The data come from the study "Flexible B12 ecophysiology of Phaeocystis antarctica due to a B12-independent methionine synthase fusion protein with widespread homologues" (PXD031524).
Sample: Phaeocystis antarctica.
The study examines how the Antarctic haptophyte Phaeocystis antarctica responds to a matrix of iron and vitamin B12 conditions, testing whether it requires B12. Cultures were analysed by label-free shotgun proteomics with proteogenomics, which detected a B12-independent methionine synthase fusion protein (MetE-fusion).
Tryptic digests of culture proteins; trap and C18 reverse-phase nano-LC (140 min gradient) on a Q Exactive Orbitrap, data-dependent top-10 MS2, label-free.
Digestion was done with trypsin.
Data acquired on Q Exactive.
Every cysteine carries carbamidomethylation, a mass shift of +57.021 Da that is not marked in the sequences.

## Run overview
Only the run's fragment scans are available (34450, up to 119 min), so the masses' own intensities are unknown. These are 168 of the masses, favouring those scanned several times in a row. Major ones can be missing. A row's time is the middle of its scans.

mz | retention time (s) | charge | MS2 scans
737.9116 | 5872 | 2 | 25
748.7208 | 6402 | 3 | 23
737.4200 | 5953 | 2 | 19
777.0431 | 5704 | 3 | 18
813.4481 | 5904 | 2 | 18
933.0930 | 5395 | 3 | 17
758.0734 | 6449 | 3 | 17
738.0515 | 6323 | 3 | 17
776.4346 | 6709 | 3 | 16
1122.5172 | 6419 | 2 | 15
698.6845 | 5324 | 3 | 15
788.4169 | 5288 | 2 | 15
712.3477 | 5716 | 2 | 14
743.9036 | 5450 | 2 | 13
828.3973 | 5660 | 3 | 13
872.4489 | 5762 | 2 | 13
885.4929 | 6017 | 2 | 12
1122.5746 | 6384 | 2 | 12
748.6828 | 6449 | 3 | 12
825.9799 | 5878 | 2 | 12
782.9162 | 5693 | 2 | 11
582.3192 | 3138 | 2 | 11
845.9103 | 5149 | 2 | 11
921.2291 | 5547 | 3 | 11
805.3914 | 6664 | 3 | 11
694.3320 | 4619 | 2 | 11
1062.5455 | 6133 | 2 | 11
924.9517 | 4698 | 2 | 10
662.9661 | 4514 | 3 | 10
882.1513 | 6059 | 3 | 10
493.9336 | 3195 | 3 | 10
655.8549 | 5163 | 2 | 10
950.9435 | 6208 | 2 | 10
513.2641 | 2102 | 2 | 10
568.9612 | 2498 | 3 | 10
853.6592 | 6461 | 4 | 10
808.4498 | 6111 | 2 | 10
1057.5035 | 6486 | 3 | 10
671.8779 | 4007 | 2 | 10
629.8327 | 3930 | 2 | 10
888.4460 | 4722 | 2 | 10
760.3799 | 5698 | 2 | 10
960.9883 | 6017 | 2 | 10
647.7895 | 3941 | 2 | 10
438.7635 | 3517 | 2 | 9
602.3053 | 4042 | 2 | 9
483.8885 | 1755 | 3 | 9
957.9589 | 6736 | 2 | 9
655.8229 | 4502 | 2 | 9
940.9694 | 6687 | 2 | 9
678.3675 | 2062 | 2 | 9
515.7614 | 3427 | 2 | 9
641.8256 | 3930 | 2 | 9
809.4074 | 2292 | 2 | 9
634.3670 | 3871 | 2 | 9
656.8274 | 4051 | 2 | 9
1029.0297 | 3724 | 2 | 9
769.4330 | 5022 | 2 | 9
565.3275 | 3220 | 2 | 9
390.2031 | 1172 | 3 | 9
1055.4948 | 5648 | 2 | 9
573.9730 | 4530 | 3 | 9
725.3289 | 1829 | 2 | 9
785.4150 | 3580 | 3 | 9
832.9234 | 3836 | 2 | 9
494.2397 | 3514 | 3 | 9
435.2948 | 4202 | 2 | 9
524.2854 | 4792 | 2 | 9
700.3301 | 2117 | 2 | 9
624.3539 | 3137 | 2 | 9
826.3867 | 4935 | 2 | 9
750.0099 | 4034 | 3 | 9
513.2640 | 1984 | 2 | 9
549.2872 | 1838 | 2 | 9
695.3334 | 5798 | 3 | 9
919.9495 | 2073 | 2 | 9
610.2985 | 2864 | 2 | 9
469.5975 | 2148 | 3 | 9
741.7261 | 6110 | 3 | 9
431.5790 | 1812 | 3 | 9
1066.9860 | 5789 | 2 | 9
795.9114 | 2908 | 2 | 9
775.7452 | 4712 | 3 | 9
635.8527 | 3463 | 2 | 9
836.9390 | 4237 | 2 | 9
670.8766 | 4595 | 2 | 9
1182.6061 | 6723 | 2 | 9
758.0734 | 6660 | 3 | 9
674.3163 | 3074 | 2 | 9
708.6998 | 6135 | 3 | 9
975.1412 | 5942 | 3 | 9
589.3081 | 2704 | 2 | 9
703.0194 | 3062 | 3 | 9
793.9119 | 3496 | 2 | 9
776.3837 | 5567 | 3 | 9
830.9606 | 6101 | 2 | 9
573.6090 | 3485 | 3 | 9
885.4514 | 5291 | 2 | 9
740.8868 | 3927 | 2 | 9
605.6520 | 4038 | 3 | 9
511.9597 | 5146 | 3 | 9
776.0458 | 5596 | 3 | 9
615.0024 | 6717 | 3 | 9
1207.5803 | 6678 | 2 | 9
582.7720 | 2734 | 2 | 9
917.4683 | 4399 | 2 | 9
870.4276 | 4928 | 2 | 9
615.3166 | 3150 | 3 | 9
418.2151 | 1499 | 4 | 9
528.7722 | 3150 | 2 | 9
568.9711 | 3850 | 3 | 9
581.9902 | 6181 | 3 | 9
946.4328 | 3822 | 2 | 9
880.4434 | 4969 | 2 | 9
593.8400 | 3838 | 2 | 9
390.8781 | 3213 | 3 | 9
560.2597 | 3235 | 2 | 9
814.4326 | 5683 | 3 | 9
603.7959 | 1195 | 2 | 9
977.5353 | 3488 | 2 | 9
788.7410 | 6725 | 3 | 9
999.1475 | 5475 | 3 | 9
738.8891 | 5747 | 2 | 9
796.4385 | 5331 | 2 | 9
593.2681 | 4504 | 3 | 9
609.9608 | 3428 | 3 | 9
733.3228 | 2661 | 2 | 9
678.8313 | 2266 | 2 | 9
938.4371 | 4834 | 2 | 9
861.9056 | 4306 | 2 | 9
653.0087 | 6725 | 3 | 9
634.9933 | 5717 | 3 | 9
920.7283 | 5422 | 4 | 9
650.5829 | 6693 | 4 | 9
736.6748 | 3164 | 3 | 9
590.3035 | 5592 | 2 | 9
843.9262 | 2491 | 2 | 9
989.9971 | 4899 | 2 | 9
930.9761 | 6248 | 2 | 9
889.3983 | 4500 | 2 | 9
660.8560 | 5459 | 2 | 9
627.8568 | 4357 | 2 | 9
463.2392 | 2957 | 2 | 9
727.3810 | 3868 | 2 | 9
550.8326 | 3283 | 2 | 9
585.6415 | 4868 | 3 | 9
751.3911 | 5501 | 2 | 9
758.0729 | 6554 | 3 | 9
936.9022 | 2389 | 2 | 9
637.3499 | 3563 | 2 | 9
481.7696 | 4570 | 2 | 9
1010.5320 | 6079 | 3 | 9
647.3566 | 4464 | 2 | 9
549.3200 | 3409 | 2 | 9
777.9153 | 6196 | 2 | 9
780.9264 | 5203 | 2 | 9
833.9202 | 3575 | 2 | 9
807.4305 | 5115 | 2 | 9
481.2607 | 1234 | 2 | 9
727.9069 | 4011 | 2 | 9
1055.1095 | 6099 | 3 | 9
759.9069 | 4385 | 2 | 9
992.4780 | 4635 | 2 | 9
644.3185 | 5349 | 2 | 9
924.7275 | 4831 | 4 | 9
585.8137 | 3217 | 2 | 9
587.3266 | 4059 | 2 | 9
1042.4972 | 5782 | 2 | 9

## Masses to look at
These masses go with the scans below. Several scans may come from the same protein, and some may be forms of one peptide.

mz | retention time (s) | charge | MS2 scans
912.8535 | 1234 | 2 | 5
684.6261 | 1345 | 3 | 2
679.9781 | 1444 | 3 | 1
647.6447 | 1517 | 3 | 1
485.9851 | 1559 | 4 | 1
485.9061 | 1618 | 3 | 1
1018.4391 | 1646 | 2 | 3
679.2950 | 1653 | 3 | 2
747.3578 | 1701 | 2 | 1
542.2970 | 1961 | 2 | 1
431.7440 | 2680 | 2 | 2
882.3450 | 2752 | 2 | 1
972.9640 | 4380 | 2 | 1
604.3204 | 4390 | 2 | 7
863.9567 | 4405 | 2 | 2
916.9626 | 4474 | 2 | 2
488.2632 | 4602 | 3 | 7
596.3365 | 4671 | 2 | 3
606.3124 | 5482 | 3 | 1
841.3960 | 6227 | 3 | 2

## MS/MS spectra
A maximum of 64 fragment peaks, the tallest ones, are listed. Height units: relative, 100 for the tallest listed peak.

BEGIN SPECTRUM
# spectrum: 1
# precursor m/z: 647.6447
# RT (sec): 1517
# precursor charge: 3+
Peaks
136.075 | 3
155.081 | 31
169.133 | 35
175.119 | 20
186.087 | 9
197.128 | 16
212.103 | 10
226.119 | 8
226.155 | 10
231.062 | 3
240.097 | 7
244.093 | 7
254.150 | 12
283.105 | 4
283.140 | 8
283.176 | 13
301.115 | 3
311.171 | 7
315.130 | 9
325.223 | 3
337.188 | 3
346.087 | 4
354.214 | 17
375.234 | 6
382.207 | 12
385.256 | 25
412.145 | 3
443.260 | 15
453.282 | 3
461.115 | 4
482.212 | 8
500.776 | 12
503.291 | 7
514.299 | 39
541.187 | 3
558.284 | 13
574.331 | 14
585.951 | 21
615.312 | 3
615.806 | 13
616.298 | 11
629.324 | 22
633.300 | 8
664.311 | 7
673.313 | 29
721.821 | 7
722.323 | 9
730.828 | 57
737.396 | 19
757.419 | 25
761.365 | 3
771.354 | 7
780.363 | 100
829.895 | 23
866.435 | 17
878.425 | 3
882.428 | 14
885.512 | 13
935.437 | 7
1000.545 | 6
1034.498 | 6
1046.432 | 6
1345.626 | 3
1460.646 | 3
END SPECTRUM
Identified fragments:
ion	m/z
y(1) +R	175.119
y(3) +PI	385.256
y(4) +E	514.299
y(5) +D	629.324
y(6) +K	757.419
y(7) +K	885.512
y(7)^2+	443.260
y(8) +D	1000.545
y(8)^2+	500.776
y(9)^2+ +D	558.284
y(10)^2+ +D	615.806
y(11) +D	1345.626
y(11)^2+	673.313
y(12) +D	1460.646
y(12)^2+	730.828
y(13)^2+ +V	780.363
y(14)^2+ +V	829.895
y(15)^2+ +P	878.425
y(15)^3+	585.951
y(17)^2+ +GG	935.437
b(3) +AGG	186.087
b(4) +P	283.140
b(5) +V	382.207
y(11)-H2O^2+	664.311
y(12)-H2O^2+	721.821
y(12)-NH3^2+	722.323
y(13)-H2O^2+	771.354
a(5)	354.214
internal GP	155.081
internal PV-CO	169.133
internal PV	197.128
internal GGP	212.103
internal DD	231.062
internal GPV	254.150
internal GGPV	311.171
internal DDD	346.087
internal DDDD	461.115
Candidate peptides:
* AGGPVVDDDDDKKDEPIR, 99%
Protein: AAA+ ATPase domain-containing protein (PANT1444_LOCUS8065, A0A7S0EFJ1)

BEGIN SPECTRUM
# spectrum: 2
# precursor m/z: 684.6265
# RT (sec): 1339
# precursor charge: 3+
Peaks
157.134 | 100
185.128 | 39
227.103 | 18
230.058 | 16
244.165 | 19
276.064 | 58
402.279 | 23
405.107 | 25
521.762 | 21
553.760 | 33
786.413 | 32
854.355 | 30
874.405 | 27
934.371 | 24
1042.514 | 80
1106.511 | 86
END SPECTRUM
Identified fragments:
ion	m/z
y(3) +RVK	402.279
y(9)	1106.511
y(9)^2+	553.760
y(14)^2+	854.355
y(15)^2+ +C	934.371
b(2) +LA	185.128
y(9)-CH4SO	1042.514
y(9)-CH4SO^2+	521.762
a(2)	157.134
internal PE	227.103
internal CD	276.064
internal CDE	405.107
Candidate peptides:
* LACDEDNQPEM[Oxidation]SEDRVK, 85%
Protein: Flavodoxin-like domain-containing protein (PANT1444_LOCUS19329, A0A6T7TZC0)

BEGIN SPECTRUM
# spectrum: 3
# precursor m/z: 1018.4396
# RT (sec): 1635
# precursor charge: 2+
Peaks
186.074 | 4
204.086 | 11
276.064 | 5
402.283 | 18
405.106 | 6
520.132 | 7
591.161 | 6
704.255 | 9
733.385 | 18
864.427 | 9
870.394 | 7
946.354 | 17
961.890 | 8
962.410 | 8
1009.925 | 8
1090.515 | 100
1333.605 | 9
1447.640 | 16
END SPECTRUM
Identified fragments:
ion	m/z
y(3) +RVK	402.283
y(6) +SED	733.385
y(7) +M	864.427
y(9) +PE	1090.515
y(12) +DNQ	1447.640
y(16)^2+	961.890
b(6)	704.255
b(8) +NQ	946.354
precursor-NH3^2+	1009.925
internal CD	276.064
internal CDE	405.106
internal CDED	520.132
Candidate peptides:
* LACDEDNQPEMSEDRVK, 90%
Protein: Flavodoxin-like domain-containing protein (PANT1444_LOCUS19329, A0A6T7TZC0)

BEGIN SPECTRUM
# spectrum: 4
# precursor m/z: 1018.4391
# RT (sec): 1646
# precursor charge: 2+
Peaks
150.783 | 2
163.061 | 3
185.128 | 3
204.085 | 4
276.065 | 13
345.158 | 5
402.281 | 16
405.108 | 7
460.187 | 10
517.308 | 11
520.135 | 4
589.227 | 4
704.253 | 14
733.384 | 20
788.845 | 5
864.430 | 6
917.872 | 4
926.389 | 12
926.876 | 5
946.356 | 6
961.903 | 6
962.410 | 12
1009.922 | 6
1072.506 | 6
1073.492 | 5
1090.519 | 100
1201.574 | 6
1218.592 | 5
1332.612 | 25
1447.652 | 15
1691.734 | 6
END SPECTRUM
The same precursor as scan 3 and at about the same time. The peaks in common include scan 3's b(6), b(8), y(3), y(6), y(7), y(9), y(12) and y(16)^2+.
Identified fragments:
ion	m/z
y(3) +RVK	402.281
y(4) +D	517.308
y(6) +SE	733.384
y(7) +M	864.430
y(9) +PE	1090.519
y(10) +Q	1218.592
y(11) +N	1332.612
y(12) +D	1447.652
y(13)^2+ +E	788.845
y(14) +D	1691.734
y(15)^2+ +C	926.389
y(16)^2+ +A	961.903
b(2) +LA	185.128
b(3) +C	345.158
b(4) +D	460.187
b(5) +E	589.227
b(6) +D	704.253
b(8) +NQ	946.356
y(9)-H2O	1072.506
y(9)-NH3	1073.492
y(15)-NH3^2+	917.872
precursor-NH3^2+	1009.922
internal CD	276.065
internal CDE	405.108
internal CDED	520.135
y(16)^2+ isotope	962.410
Candidate peptides:
* LACDEDNQPEMSEDRVK, 99%
Protein: Flavodoxin-like domain-containing protein (PANT1444_LOCUS19329, A0A6T7TZC0)

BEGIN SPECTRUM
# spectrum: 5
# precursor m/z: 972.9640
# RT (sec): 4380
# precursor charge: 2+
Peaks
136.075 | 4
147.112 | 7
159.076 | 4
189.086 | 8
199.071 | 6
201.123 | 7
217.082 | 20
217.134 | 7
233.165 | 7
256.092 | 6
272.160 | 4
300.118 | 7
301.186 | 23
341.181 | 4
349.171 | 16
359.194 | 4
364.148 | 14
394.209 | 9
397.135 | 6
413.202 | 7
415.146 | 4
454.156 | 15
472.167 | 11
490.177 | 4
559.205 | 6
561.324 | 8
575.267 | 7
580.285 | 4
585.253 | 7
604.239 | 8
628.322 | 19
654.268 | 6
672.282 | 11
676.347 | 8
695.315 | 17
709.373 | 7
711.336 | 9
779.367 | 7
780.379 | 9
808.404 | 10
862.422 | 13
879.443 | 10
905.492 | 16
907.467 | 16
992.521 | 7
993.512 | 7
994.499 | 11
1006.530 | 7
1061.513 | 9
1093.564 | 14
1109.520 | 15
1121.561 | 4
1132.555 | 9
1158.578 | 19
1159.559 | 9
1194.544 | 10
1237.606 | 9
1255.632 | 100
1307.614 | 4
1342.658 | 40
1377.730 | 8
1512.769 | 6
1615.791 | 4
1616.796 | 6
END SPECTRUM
Identified fragments:
ion	m/z
y(1) +K	147.112
y(3) +SD	349.171
y(5) +LV	561.324
y(6) +D	676.347
y(7) +W	862.422
y(9) +AQ	1061.513
y(10) +P	1158.578
y(11) +P	1255.632
y(11)^2+	628.322
y(12) +S	1342.658
y(14) +GL	1512.769
b(2) +ES	217.082
b(5) +DTG	490.177
y(11)-H2O	1237.606
b(2)-H2O	199.071
b(4)-H2O	415.146
b(5)-H2O	472.167
b(6)-H2O	585.253
b(7)-H2O	672.282
a(2)	189.086
internal TG	159.076
internal LS	201.123
internal TGL	272.160
internal TGLS	359.194
internal PPAQ	394.209
internal PPAQW	580.285
internal PPAQWD	695.315
Candidate peptides:
* ESDTGLSPPAQWDLVSDK, 98%
Protein: AAA+ ATPase domain-containing protein (PANT1444_LOCUS8065, A0A7S0EFJ1)

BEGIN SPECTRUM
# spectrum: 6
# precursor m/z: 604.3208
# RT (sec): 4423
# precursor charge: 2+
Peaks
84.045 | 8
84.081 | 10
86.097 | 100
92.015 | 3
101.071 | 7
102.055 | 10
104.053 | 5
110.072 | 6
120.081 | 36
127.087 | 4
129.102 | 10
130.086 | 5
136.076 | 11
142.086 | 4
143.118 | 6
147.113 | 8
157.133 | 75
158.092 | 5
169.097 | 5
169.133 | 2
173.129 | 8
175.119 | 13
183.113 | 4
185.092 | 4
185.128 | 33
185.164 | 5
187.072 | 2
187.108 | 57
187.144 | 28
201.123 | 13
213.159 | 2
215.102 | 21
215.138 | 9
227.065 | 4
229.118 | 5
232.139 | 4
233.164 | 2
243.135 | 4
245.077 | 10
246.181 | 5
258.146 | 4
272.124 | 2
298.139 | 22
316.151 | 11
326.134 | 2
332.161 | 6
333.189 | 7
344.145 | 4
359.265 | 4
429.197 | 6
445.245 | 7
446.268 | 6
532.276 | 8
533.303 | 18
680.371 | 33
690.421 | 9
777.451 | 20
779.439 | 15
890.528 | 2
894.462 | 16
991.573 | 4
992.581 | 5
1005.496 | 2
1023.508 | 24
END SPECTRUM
Identified fragments: no ion series assigned
Candidate peptides: unidentified

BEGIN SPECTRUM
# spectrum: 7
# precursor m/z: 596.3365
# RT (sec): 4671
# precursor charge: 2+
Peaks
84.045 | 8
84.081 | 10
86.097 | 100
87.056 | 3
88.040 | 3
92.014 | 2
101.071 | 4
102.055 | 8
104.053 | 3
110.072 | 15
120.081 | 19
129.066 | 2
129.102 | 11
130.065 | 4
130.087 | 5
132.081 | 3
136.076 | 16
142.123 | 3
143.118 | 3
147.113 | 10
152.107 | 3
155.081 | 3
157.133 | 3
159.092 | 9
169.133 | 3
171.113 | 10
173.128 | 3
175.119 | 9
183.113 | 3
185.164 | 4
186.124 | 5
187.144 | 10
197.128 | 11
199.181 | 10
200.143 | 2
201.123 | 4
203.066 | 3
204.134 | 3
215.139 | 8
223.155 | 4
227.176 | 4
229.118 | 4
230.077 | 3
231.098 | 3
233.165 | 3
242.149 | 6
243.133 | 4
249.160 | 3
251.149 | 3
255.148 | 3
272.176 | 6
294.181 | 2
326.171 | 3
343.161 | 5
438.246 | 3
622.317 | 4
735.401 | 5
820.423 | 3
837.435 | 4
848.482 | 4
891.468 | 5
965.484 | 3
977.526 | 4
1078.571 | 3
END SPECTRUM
Identified fragments:
ion	m/z
y(1) +K	147.113
y(5)	622.317
y(6) +I	735.401
y(7) +L	848.482
y(8) +E	977.526
y(9) +T	1078.571
b(2) +LT	215.139
y(1)-H2O	129.102
y(1)-NH3	130.087
b(2)-H2O	197.128
b(3)-H2O	326.171
a(2)	187.144
internal LI-CO	199.181
internal LI	227.176
internal ND	230.077
internal TE	231.098
internal EL	243.133
internal IND	343.161
imm(E-H2O)	84.045
imm(K-NH3)	84.081
imm(L/I)	86.097
imm(N)	87.056
imm(D)	88.040
imm(E)	102.055
imm(F)	120.081
Candidate peptides:
* LTELINDFVK, 99%
Protein: Uncharacterized protein (PANT1444_LOCUS11136, A0A7S0HM44)

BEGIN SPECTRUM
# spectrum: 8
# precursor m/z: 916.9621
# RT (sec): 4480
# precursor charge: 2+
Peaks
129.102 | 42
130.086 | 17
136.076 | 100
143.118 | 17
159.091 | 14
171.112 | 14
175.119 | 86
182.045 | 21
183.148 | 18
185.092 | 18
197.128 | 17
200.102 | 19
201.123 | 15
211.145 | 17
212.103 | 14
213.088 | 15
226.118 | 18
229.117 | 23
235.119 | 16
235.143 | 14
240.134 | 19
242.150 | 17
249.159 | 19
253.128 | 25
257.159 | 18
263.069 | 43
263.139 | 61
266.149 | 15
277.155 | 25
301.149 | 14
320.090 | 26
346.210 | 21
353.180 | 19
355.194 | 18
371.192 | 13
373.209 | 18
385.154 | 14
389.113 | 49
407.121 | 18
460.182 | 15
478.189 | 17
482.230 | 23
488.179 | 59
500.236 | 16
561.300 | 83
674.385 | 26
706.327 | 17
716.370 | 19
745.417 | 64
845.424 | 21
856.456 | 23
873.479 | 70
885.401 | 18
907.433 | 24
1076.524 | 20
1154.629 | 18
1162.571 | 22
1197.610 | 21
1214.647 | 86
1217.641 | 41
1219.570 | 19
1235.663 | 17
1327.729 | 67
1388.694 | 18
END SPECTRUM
Identified fragments:
ion	m/z
y(3) +AQK	346.210
y(6) +GSA	561.300
y(7) +L	674.385
y(8) +A	745.417
y(9) +Q	873.479
y(12) +NNI	1214.647
y(13) +L	1327.729
b(2) +DM[Oxidation]	263.069
b(3) +G	320.090
b(4) +S	407.121
y(1)-H2O	129.102
y(1)-NH3	130.086
y(2)-H2O	257.159
y(9)-NH3	856.456
y(12)-NH3	1197.610
b(4)-H2O	389.113
b(5)-H2O	488.179
internal ALG	242.150
Candidate peptides:
* DM[Oxidation]GSVLNNIQALGSAAQK, 99%
Protein: Calponin-homology (CH) domain-containing protein (PANT1444_LOCUS6584, A0A7S0EBS0)

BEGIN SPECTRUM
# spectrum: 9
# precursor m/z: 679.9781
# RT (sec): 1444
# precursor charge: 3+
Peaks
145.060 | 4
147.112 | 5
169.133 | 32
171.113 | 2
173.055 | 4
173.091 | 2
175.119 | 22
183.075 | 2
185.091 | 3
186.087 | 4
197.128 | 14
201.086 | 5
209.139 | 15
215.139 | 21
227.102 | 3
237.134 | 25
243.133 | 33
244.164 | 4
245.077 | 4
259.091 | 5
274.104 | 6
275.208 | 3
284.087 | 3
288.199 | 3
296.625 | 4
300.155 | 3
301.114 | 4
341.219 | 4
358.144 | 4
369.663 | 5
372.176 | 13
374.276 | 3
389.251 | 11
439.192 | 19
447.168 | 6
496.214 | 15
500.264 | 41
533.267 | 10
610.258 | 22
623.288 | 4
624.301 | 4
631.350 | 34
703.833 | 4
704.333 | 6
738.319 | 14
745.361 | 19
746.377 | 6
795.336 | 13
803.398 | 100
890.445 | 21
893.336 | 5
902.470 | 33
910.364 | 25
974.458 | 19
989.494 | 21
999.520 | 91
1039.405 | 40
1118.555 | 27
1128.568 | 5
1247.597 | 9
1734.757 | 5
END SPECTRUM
Identified fragments:
ion	m/z
y(1) +R	175.119
y(2) +I	288.199
y(3) +T	389.251
y(5) +NQ	631.350
y(6) +D	746.377
y(7) +G	803.398
y(8) +V	902.470
y(9) +P	999.520
y(9)^2+	500.264
y(10) +E	1128.568
b(2) +HV	237.134
b(4) +SD	439.192
b(5) +G	496.214
b(6) +N	610.258
b(7) +Q	738.319
b(7)^2+	369.663
b(8) +G	795.336
b(9) +D	910.364
b(10) +E	1039.405
b(6)-H2O^2+	296.625
b(9)-NH3	893.336
b(9)-NH3^2+	447.168
a(2)	209.139
internal DG-CO	145.060
internal PV-CO	169.133
internal DG	173.055
internal QG	186.087
internal PV	197.128
internal TI	215.139
internal EP	227.102
internal DE	245.077
internal QGD	301.114
Candidate peptides:
* HVSDGNQGDEPVGDNQTIR, 99%
Protein: peptidylprolyl isomerase (PANT1444_LOCUS752, A0A7S0DXJ2)
Apparently also in the isolation window: IEEVEEEEVKK/2 at m/z 680.84, with y(1) 147.112, b(2) 243.133, y(2) 275.208, b(3) 372.176, y(3) 374.276, y(7) 890.445, y(9) 1118.555, y(10) 1247.597

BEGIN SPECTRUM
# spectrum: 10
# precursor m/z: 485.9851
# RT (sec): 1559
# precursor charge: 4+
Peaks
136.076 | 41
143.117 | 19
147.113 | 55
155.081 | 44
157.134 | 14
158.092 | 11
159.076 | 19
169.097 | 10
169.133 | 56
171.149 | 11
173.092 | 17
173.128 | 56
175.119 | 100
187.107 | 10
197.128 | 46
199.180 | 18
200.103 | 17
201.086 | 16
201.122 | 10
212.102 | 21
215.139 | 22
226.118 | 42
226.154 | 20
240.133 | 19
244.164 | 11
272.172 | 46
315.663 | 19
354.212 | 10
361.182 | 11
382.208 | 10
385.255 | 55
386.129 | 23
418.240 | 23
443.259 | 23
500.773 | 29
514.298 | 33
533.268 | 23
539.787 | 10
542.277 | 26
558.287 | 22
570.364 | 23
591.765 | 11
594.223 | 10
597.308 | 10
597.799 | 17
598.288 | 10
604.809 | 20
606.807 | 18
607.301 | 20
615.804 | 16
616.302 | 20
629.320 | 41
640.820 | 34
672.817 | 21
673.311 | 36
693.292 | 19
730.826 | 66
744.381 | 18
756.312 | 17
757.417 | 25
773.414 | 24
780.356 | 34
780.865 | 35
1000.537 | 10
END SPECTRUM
Same neutral mass as scan 1, at another charge. The peaks in common include that scan's y(7)^2+, y(8), y(8)^2+, y(9)^2+, y(10)^2+, y(11)^2+, y(12)^2+ and y(13)^2+.
Identified fragments:
ion	m/z
y(1) +R	175.119
y(3) +PI	385.255
y(4) +E	514.298
y(5) +D	629.320
y(6) +K	757.417
y(7)^2+ +K	443.259
y(8) +D	1000.537
y(8)^2+	500.773
y(9)^2+ +D	558.287
y(10)^2+ +D	615.804
y(11)^2+ +D	673.311
y(12)^2+ +D	730.826
y(13)^2+ +V	780.356
b(5)	382.208
a(3)	158.092
a(5)	354.212
internal GGP	212.102
y(10)^2+ isotope	616.302
Candidate peptides:
* AGGPVVDDDDDKKDEPIR, 99%
Protein: AAA+ ATPase domain-containing protein (PANT1444_LOCUS8065, A0A7S0EFJ1)

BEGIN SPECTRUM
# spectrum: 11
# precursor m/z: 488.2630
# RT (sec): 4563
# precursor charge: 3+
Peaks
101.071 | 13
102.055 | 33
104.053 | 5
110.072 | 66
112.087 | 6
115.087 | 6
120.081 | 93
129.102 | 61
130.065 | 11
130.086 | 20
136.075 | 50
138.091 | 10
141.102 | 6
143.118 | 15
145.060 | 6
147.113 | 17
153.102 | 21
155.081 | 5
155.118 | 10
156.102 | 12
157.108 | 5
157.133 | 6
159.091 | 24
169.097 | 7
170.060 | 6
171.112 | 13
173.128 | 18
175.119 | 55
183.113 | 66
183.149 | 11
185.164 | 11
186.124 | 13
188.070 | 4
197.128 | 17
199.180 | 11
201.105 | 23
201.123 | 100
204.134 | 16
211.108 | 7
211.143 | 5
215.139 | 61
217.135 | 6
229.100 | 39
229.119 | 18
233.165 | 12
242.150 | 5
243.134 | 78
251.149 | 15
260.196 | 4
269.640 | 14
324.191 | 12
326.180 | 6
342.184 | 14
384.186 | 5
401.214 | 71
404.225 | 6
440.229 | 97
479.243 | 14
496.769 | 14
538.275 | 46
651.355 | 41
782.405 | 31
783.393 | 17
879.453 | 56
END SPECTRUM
Identified fragments:
ion	m/z
y(1) +R	175.119
y(3) +PE	401.214
y(4) +H	538.275
y(4)^2+	269.640
y(5) +L	651.355
y(5)^2+	326.180
y(6) +M	782.405
y(7) +P	879.453
y(7)^2+	440.229
y(8)^2+ +L	496.769
b(2) +EV	229.119
y(1)-H2O	157.108
y(3)-NH3	384.186
b(2)-H2O	211.108
b(3)-H2O	324.191
a(1)	102.055
a(2)	201.123
internal LP-CO	183.149
internal PM-CO	201.105
internal LP	211.143
internal LE-CO	215.139
internal PM	229.100
internal LE	243.134
internal LH	251.149
internal LPM	342.184
internal PMLH	479.243
imm(M)	104.053
imm(H)	110.072
imm(R-NH3)	112.087
Candidate peptides:
* EVLELPMLHPER, 99%
Protein: AAA+ ATPase domain-containing protein (PANT1444_LOCUS8065, A0A7S0EFJ1)

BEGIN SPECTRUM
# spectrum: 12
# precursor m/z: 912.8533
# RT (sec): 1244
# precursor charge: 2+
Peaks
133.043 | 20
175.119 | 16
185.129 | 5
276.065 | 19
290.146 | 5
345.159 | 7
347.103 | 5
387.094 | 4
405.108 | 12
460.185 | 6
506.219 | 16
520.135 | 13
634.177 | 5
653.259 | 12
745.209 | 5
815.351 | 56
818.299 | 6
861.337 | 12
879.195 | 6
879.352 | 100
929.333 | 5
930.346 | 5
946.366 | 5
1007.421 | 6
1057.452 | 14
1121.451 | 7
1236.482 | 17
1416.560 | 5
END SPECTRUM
Against scan 2, the neutral mass is about 227.17 Da lighter. The peaks in common include that scan's b(2). Shifted by that mass: that scan's y(3) to 175.119 (y(1) here), y(9) to 879.352 (y(7) here).
Identified fragments:
ion	m/z
y(1) +R	175.119
y(2) +D	290.146
y(4) +SE	506.219
y(5) +M[Oxidation]	653.259
y(7) +PE	879.352
y(8) +Q	1007.421
y(9) +N	1121.451
y(10) +D	1236.482
b(2) +LA	185.129
b(3) +C	345.159
b(4) +D	460.185
b(7) +EDN	818.299
b(8) +Q	946.366
y(7)-CH4SO	815.351
y(7)-H2O	861.337
y(9)-CH4SO	1057.452
y(12)-CH4SO	1416.560
b(8)-NH3	929.333
internal CD	276.065
internal ACD	347.103
internal CDE-H2O	387.094
internal CDE	405.108
internal CDED	520.135
imm(C(cam))	133.043
Candidate peptides:
* LACDEDNQPEM[Oxidation]SEDR, 98%
Protein: Flavodoxin-like domain-containing protein (PANT1444_LOCUS19329, A0A6T7TZC0)

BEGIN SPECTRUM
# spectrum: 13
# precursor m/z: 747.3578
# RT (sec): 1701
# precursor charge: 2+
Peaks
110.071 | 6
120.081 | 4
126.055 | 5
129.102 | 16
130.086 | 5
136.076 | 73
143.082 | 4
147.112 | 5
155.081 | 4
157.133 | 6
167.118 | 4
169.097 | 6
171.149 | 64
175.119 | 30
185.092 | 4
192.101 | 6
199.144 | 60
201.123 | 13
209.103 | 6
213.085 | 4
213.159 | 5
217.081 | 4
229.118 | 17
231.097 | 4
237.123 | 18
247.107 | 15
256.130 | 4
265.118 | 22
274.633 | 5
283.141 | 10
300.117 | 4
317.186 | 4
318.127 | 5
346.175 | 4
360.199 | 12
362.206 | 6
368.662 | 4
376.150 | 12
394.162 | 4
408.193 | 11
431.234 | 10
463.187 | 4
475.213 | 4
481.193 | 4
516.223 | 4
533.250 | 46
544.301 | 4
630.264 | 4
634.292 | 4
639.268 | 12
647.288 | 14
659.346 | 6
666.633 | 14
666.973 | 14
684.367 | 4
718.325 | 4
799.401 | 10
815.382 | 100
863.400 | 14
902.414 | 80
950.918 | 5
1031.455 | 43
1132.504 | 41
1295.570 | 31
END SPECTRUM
Identified fragments:
ion	m/z
y(1) +R	175.119
y(4) +PTC	533.250
y(5) +N	647.288
y(6) +A	718.325
y(7) +P	815.382
y(7)^2+	408.193
y(8) +S	902.414
y(9) +E	1031.455
y(10) +T	1132.504
y(11) +Y	1295.570
b(2) +VV	199.144
b(3) +Y	362.206
y(5)-NH3	630.264
a(2)	171.149
internal PA	169.097
internal SP	185.092
internal TE-H2O	213.085
internal ES	217.081
internal TE	231.097
internal YT-CO	237.123
internal YT-H2O	247.107
internal SPA	256.130
internal YT	265.118
internal PAN	283.141
internal TES-H2O	300.117
internal TES	318.127
internal YTE-H2O	376.150
internal YTE	394.162
internal YTES	481.193
imm(Y)	136.076
Candidate peptides:
* VVYTESPANPTCR, 99%
Protein: cystathionine gamma-lyase (PANT1444_LOCUS1743, A0A7S0HCV2)

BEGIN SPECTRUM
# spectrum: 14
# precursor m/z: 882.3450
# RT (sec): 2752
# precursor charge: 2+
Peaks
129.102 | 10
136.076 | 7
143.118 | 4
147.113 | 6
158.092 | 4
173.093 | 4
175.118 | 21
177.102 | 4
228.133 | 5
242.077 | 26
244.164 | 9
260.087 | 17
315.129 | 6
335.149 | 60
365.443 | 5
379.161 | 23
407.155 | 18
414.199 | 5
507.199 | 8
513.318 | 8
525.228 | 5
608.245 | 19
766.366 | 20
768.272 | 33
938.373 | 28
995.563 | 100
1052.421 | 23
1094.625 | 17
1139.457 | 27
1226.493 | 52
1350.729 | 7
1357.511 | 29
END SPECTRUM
Identified fragments:
ion	m/z
y(1) +R	175.118
y(2) +C	335.149
y(4) +GD	507.199
y(5) +T	608.245
y(6) +C	768.272
y(8) +GL	938.373
y(9) +N	1052.421
y(10) +S	1139.457
y(11) +S	1226.493
y(12) +M	1357.511
b(3) +DSG	260.087
b(4) +F	407.155
y(1)-NH3	158.092
b(3)-H2O	242.077
a(4)	379.161
Candidate peptides:
* DSGFMSSNGLCTGDCR, 99%
Protein: Uncharacterized protein (PANT1444_LOCUS11136, A0A7S0HM44)

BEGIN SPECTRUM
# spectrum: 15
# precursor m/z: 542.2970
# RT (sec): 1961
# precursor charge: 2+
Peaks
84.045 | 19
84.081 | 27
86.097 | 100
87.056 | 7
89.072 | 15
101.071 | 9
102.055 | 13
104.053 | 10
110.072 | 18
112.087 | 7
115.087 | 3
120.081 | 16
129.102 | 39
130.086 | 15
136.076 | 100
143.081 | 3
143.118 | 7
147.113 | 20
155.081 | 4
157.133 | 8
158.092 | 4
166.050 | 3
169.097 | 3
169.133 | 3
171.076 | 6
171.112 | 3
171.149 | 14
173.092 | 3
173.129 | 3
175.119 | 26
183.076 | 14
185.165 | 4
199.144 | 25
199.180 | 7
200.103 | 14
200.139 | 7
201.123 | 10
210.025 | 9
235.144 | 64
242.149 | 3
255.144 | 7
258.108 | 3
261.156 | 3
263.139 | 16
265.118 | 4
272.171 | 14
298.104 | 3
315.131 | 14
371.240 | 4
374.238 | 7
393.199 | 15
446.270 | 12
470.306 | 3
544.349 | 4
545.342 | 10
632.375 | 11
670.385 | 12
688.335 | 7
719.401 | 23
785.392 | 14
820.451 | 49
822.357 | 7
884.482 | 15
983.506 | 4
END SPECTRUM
Identified fragments:
ion	m/z
y(1) +R	175.119
y(4) +TGL	446.270
y(5) +V	545.342
y(6) +S	632.375
y(7) +S	719.401
y(8) +T	820.451
y(9) +Y	983.506
b(2) +VY	263.139
y(1)-NH3	158.092
a(2)	235.144
internal GL-CO	143.118
internal GL	171.112
internal VT-CO	173.129
internal VT	201.123
internal YT	265.118
imm(L/I)	86.097
imm(R-NH3)	112.087
imm(Y)	136.076
Candidate peptides:
* VYTSSVTGLR picked at isotope +1, 99%
Protein: Peptidase M16 N-terminal domain-containing protein (PANT1444_LOCUS13193, A0A7S0HT64)

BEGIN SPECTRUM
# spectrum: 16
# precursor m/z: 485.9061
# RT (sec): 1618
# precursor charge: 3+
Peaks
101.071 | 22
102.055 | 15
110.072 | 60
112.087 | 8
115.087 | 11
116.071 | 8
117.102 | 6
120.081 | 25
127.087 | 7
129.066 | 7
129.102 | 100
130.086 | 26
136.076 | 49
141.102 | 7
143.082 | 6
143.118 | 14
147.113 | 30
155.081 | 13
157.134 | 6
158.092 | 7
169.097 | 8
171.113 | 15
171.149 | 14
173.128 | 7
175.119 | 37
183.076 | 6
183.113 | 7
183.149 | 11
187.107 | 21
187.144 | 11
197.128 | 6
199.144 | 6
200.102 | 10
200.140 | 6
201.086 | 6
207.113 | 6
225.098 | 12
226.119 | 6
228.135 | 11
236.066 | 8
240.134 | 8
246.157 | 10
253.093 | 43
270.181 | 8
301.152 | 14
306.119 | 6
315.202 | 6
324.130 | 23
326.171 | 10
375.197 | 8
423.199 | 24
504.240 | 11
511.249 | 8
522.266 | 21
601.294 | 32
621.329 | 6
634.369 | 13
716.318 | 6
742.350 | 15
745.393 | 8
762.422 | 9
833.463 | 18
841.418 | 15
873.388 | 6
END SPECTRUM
Identified fragments:
ion	m/z
y(1) +R	175.119
y(2) +A	246.157
y(3) +E	375.197
y(4) +E	504.240
y(5) +P	601.294
y(5)^2+	301.152
y(6) +D	716.318
y(1)-NH3	158.092
b(2)-H2O	240.134
b(5)-H2O	511.249
a(1)	102.055
imm(R-NH3)	112.087
Candidate peptides:
* EKAEAPLDPEEAR picked at isotope +1, 90%
Protein: PWI domain-containing protein (PANT1444_LOCUS8798, A0A7S0HJ52)

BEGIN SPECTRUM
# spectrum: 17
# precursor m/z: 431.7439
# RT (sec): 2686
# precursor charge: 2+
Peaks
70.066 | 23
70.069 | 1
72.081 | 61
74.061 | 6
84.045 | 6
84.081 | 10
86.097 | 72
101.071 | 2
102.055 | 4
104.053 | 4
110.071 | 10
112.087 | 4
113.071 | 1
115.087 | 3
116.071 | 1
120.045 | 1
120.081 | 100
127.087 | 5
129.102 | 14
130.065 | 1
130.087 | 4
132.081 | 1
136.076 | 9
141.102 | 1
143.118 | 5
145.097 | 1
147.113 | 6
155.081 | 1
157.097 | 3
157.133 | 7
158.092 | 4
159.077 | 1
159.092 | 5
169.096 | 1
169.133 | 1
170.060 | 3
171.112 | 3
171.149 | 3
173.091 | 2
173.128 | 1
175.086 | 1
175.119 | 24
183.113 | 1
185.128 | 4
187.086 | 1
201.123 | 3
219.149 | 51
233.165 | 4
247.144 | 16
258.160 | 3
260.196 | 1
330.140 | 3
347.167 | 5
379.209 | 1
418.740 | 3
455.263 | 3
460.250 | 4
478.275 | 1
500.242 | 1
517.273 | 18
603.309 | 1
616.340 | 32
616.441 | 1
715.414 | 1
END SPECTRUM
Identified fragments:
ion	m/z
y(1) +R	175.119
y(3) +GD	347.167
y(4) +L	460.250
y(5) +G	517.273
y(6) +V	616.340
y(7) +V	715.414
b(2) +FV	247.144
y(1)-NH3	158.092
y(3)-NH3	330.140
y(5)-NH3	500.242
a(2)	219.149
internal VG-CO	129.102
internal GL-CO	143.118
internal VG	157.097
internal GL	171.112
imm(V)	72.081
imm(L/I)	86.097
imm(R-NH3)	112.087
imm(F)	120.081
Candidate peptides:
* FVVGLGDR, 99%
Protein: AAA+ ATPase domain-containing protein (PANT1444_LOCUS8065, A0A7S0EFJ1)

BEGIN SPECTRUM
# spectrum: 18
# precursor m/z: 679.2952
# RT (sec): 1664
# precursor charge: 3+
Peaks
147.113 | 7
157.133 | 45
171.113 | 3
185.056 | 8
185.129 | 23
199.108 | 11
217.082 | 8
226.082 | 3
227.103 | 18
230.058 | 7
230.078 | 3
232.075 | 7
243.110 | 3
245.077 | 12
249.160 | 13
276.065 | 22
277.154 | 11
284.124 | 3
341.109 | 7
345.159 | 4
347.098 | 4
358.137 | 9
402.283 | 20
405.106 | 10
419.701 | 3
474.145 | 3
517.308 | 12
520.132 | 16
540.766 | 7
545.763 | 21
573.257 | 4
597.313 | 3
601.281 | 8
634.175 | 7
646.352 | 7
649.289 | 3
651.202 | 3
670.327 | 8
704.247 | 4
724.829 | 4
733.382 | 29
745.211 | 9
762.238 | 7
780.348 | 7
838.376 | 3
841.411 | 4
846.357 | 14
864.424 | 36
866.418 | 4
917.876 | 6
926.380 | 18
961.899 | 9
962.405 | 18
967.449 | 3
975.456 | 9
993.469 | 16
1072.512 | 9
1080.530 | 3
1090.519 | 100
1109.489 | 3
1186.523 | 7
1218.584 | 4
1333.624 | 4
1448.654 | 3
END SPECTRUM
The same neutral mass as scan 4, at another charge and at about the same time. The peaks in common include scan 4's y(3), y(4), y(6), y(7), y(9), y(10), y(15)^2+ and y(16)^2+.
Identified fragments:
ion	m/z
y(1) +K	147.113
y(3) +RV	402.283
y(4) +D	517.308
y(5) +E	646.352
y(6) +S	733.382
y(7) +M	864.424
y(8) +E	993.469
y(9) +P	1090.519
y(9)^2+	545.763
y(10) +Q	1218.584
y(14)^2+	846.357
y(15)^2+ +C	926.380
y(16)^2+ +A	961.899
b(2) +LA	185.129
b(3) +C	345.159
b(6) +DED	704.247
y(8)-H2O	975.456
y(9)-H2O	1072.512
y(10)-NH3^2+	601.281
a(2)	157.133
internal PE-CO	199.108
internal SE	217.082
internal PE	227.103
internal DN	230.078
internal AC	232.075
internal NQ	243.110
internal DE	245.077
internal CD	276.065
internal DNQ	358.137
internal CDE	405.106
internal DEDN	474.145
internal CDED	520.132
y(16)^2+ isotope	962.405
Candidate peptides:
* LACDEDNQPEMSEDRVK, 99%
Protein: Flavodoxin-like domain-containing protein (PANT1444_LOCUS19329, A0A6T7TZC0)

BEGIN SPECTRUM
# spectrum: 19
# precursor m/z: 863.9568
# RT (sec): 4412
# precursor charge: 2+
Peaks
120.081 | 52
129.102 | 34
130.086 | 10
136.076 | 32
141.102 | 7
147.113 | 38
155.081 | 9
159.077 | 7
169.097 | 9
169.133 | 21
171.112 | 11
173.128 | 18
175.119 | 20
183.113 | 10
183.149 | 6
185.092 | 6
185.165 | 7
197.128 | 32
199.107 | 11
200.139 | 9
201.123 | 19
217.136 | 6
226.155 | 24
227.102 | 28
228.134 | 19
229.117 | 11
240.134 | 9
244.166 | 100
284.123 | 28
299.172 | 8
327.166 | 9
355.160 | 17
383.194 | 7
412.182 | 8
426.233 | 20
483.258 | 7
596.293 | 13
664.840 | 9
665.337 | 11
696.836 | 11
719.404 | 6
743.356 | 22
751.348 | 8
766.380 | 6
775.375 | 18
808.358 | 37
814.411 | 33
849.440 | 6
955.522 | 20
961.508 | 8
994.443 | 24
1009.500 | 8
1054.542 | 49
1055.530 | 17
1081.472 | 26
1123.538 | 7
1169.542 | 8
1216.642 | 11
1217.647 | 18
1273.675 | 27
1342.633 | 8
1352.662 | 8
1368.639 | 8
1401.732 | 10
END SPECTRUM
Identified fragments: no ion series assigned
Candidate peptides: unassigned

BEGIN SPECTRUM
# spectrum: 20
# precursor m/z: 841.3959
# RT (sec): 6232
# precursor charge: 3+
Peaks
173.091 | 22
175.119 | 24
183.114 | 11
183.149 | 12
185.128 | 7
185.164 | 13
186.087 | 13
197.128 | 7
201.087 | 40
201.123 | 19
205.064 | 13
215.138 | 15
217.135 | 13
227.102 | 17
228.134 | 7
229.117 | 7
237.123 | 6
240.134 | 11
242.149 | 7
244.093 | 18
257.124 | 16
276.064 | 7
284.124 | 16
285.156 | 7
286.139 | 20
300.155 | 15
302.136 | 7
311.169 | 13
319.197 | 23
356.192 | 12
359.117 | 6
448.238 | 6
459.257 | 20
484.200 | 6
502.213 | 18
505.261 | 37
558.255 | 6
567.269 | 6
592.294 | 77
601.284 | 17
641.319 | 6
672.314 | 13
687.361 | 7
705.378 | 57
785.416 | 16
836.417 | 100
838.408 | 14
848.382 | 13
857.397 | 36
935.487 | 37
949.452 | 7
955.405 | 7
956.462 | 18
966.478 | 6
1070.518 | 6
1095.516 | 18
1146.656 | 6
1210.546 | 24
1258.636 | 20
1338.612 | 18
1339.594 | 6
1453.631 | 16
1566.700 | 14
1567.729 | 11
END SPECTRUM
Identified fragments:
ion	m/z
y(3) +TAK	319.197
y(4) +E	448.238
y(5) +G	505.261
y(6) +S	592.294
y(7) +L	705.378
y(8) +M	836.417
y(9) +V	935.487
y(10) +C	1095.516
y(11) +D	1210.546
y(13) +GA	1338.612
y(14) +D	1453.631
y(15) +L	1566.700
b(2) +AE	201.087
b(3) +V	300.155
b(5) +SD	502.213
b(6) +V	601.284
b(7) +A	672.314
b(9) +NA	857.397
b(10) +V	956.462
y(2)-NH3	201.123
y(7)-H2O	687.361
b(5)-H2O	484.200
a(2)	173.091
internal AN	186.087
internal EV	229.117
internal DGA	244.093
internal ANA	257.124
internal DC	276.064
internal VSD-H2O	284.124
internal VAN	285.156
internal DVA	286.139
internal VSD	302.136
internal VANA	356.192
internal DGAD	359.117
Candidate peptides:
* AEVSDVANAVLDGADCVMLSGETAK, 99%
Protein: Pyruvate kinase (PANT1444_LOCUS1237, A0A7S0DXP1)

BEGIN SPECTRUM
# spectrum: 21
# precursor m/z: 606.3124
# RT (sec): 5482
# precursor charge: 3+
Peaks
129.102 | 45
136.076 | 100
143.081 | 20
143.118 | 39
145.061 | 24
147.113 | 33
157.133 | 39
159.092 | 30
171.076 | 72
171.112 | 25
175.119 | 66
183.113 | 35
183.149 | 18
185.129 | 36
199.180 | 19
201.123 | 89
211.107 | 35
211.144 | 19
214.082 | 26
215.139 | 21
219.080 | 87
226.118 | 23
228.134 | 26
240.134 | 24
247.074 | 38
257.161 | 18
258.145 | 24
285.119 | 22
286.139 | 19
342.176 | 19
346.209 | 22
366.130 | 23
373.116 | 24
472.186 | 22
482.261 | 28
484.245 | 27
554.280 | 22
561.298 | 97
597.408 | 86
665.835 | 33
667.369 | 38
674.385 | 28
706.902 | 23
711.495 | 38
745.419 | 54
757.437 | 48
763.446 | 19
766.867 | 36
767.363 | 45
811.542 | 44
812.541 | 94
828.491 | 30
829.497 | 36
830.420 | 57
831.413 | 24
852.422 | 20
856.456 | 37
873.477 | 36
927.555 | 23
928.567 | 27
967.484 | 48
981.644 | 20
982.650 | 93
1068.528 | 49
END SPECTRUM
Compared with scan 8, the neutral mass is about 15.99 Da lighter. Shared peaks include scan 8's y(3), y(6), y(7), y(8) and y(9). Shifted by that mass: that scan's b(2) to 247.074.
Identified fragments:
ion	m/z
y(1) +K	147.113
y(3) +AQ	346.209
y(6) +GSA	561.298
y(7) +L	674.385
y(8) +A	745.419
y(9) +Q	873.477
b(2) +DM	247.074
y(1)-H2O	129.102
y(2)-H2O	257.161
y(2)-NH3	258.145
y(9)-NH3	856.456
b(4)-H2O	373.116
b(5)-H2O	472.186
a(2)	219.080
internal LNN	342.176
Candidate peptides:
* DMGSVLNNIQALGSAAQK, 90%
Protein: Calponin-homology (CH) domain-containing protein (PANT1444_LOCUS6584, A0A7S0EBS0)

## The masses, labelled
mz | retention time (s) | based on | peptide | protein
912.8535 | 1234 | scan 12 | LACDEDNQPEM[Oxidation]SEDR | Flavodoxin-like domain-containing protein (A0A6T7TZC0)
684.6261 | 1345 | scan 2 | LACDEDNQPEM[Oxidation]SEDRVK | Flavodoxin-like domain-containing protein (A0A6T7TZC0)
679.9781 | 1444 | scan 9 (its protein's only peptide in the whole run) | HVSDGNQGDEPVGDNQTIR | peptidylprolyl isomerase (A0A7S0DXJ2) (rests on one peptide)
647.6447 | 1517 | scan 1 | AGGPVVDDDDDKKDEPIR | AAA+ ATPase domain-containing protein (A0A7S0EFJ1)
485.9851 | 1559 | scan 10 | AGGPVVDDDDDKKDEPIR | AAA+ ATPase domain-containing protein (A0A7S0EFJ1)
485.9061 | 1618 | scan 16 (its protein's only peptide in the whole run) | EKAEAPLDPEEAR picked at isotope +1 | PWI domain-containing protein (A0A7S0HJ52) (rests on one peptide)
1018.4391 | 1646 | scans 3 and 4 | LACDEDNQPEMSEDRVK | Flavodoxin-like domain-containing protein (A0A6T7TZC0)
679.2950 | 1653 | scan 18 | LACDEDNQPEMSEDRVK | Flavodoxin-like domain-containing protein (A0A6T7TZC0)
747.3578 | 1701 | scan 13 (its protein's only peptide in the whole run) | VVYTESPANPTCR | cystathionine gamma-lyase (A0A7S0HCV2) (rests on one peptide)
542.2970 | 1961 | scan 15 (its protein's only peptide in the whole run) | VYTSSVTGLR picked at isotope +1 | Peptidase M16 N-terminal domain-containing protein (A0A7S0HT64) (rests on one peptide)
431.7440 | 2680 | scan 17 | FVVGLGDR | AAA+ ATPase domain-containing protein (A0A7S0EFJ1)
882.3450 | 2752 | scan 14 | DSGFMSSNGLCTGDCR | Uncharacterized protein (A0A7S0HM44)
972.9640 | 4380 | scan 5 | ESDTGLSPPAQWDLVSDK | AAA+ ATPase domain-containing protein (A0A7S0EFJ1)
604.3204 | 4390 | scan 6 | no label | -
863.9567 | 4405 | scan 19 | no label | -
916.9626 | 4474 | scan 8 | DM[Oxidation]GSVLNNIQALGSAAQK | Calponin-homology (CH) domain-containing protein (A0A7S0EBS0)
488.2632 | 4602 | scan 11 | EVLELPMLHPER | AAA+ ATPase domain-containing protein (A0A7S0EFJ1)
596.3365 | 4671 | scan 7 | LTELINDFVK | Uncharacterized protein (A0A7S0HM44)
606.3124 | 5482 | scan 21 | DMGSVLNNIQALGSAAQK | Calponin-homology (CH) domain-containing protein (A0A7S0EBS0)
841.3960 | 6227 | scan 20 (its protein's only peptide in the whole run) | AEVSDVANAVLDGADCVMLSGETAK | Pyruvate kinase (A0A7S0DXP1) (rests on one peptide)

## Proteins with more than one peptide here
- Scans 1, 5, 10, 11 and 17: 4 peptides of AAA+ ATPase domain-containing protein (PANT1444_LOCUS8065, A0A7S0EFJ1). These scans cover residues 2-19, 63-80, 117-124 and 185-196 of its 306 residues.
- Scans 2, 3, 4, 12 and 18: 2 peptides of Flavodoxin-like domain-containing protein (PANT1444_LOCUS19329, A0A6T7TZC0). These scans cover residues 175-191 of its 204 residues.
- Scans 7 and 14: 2 peptides of Uncharacterized protein (PANT1444_LOCUS11136, A0A7S0HM44). These scans cover residues 119-128 and 312-327 of its 329 residues.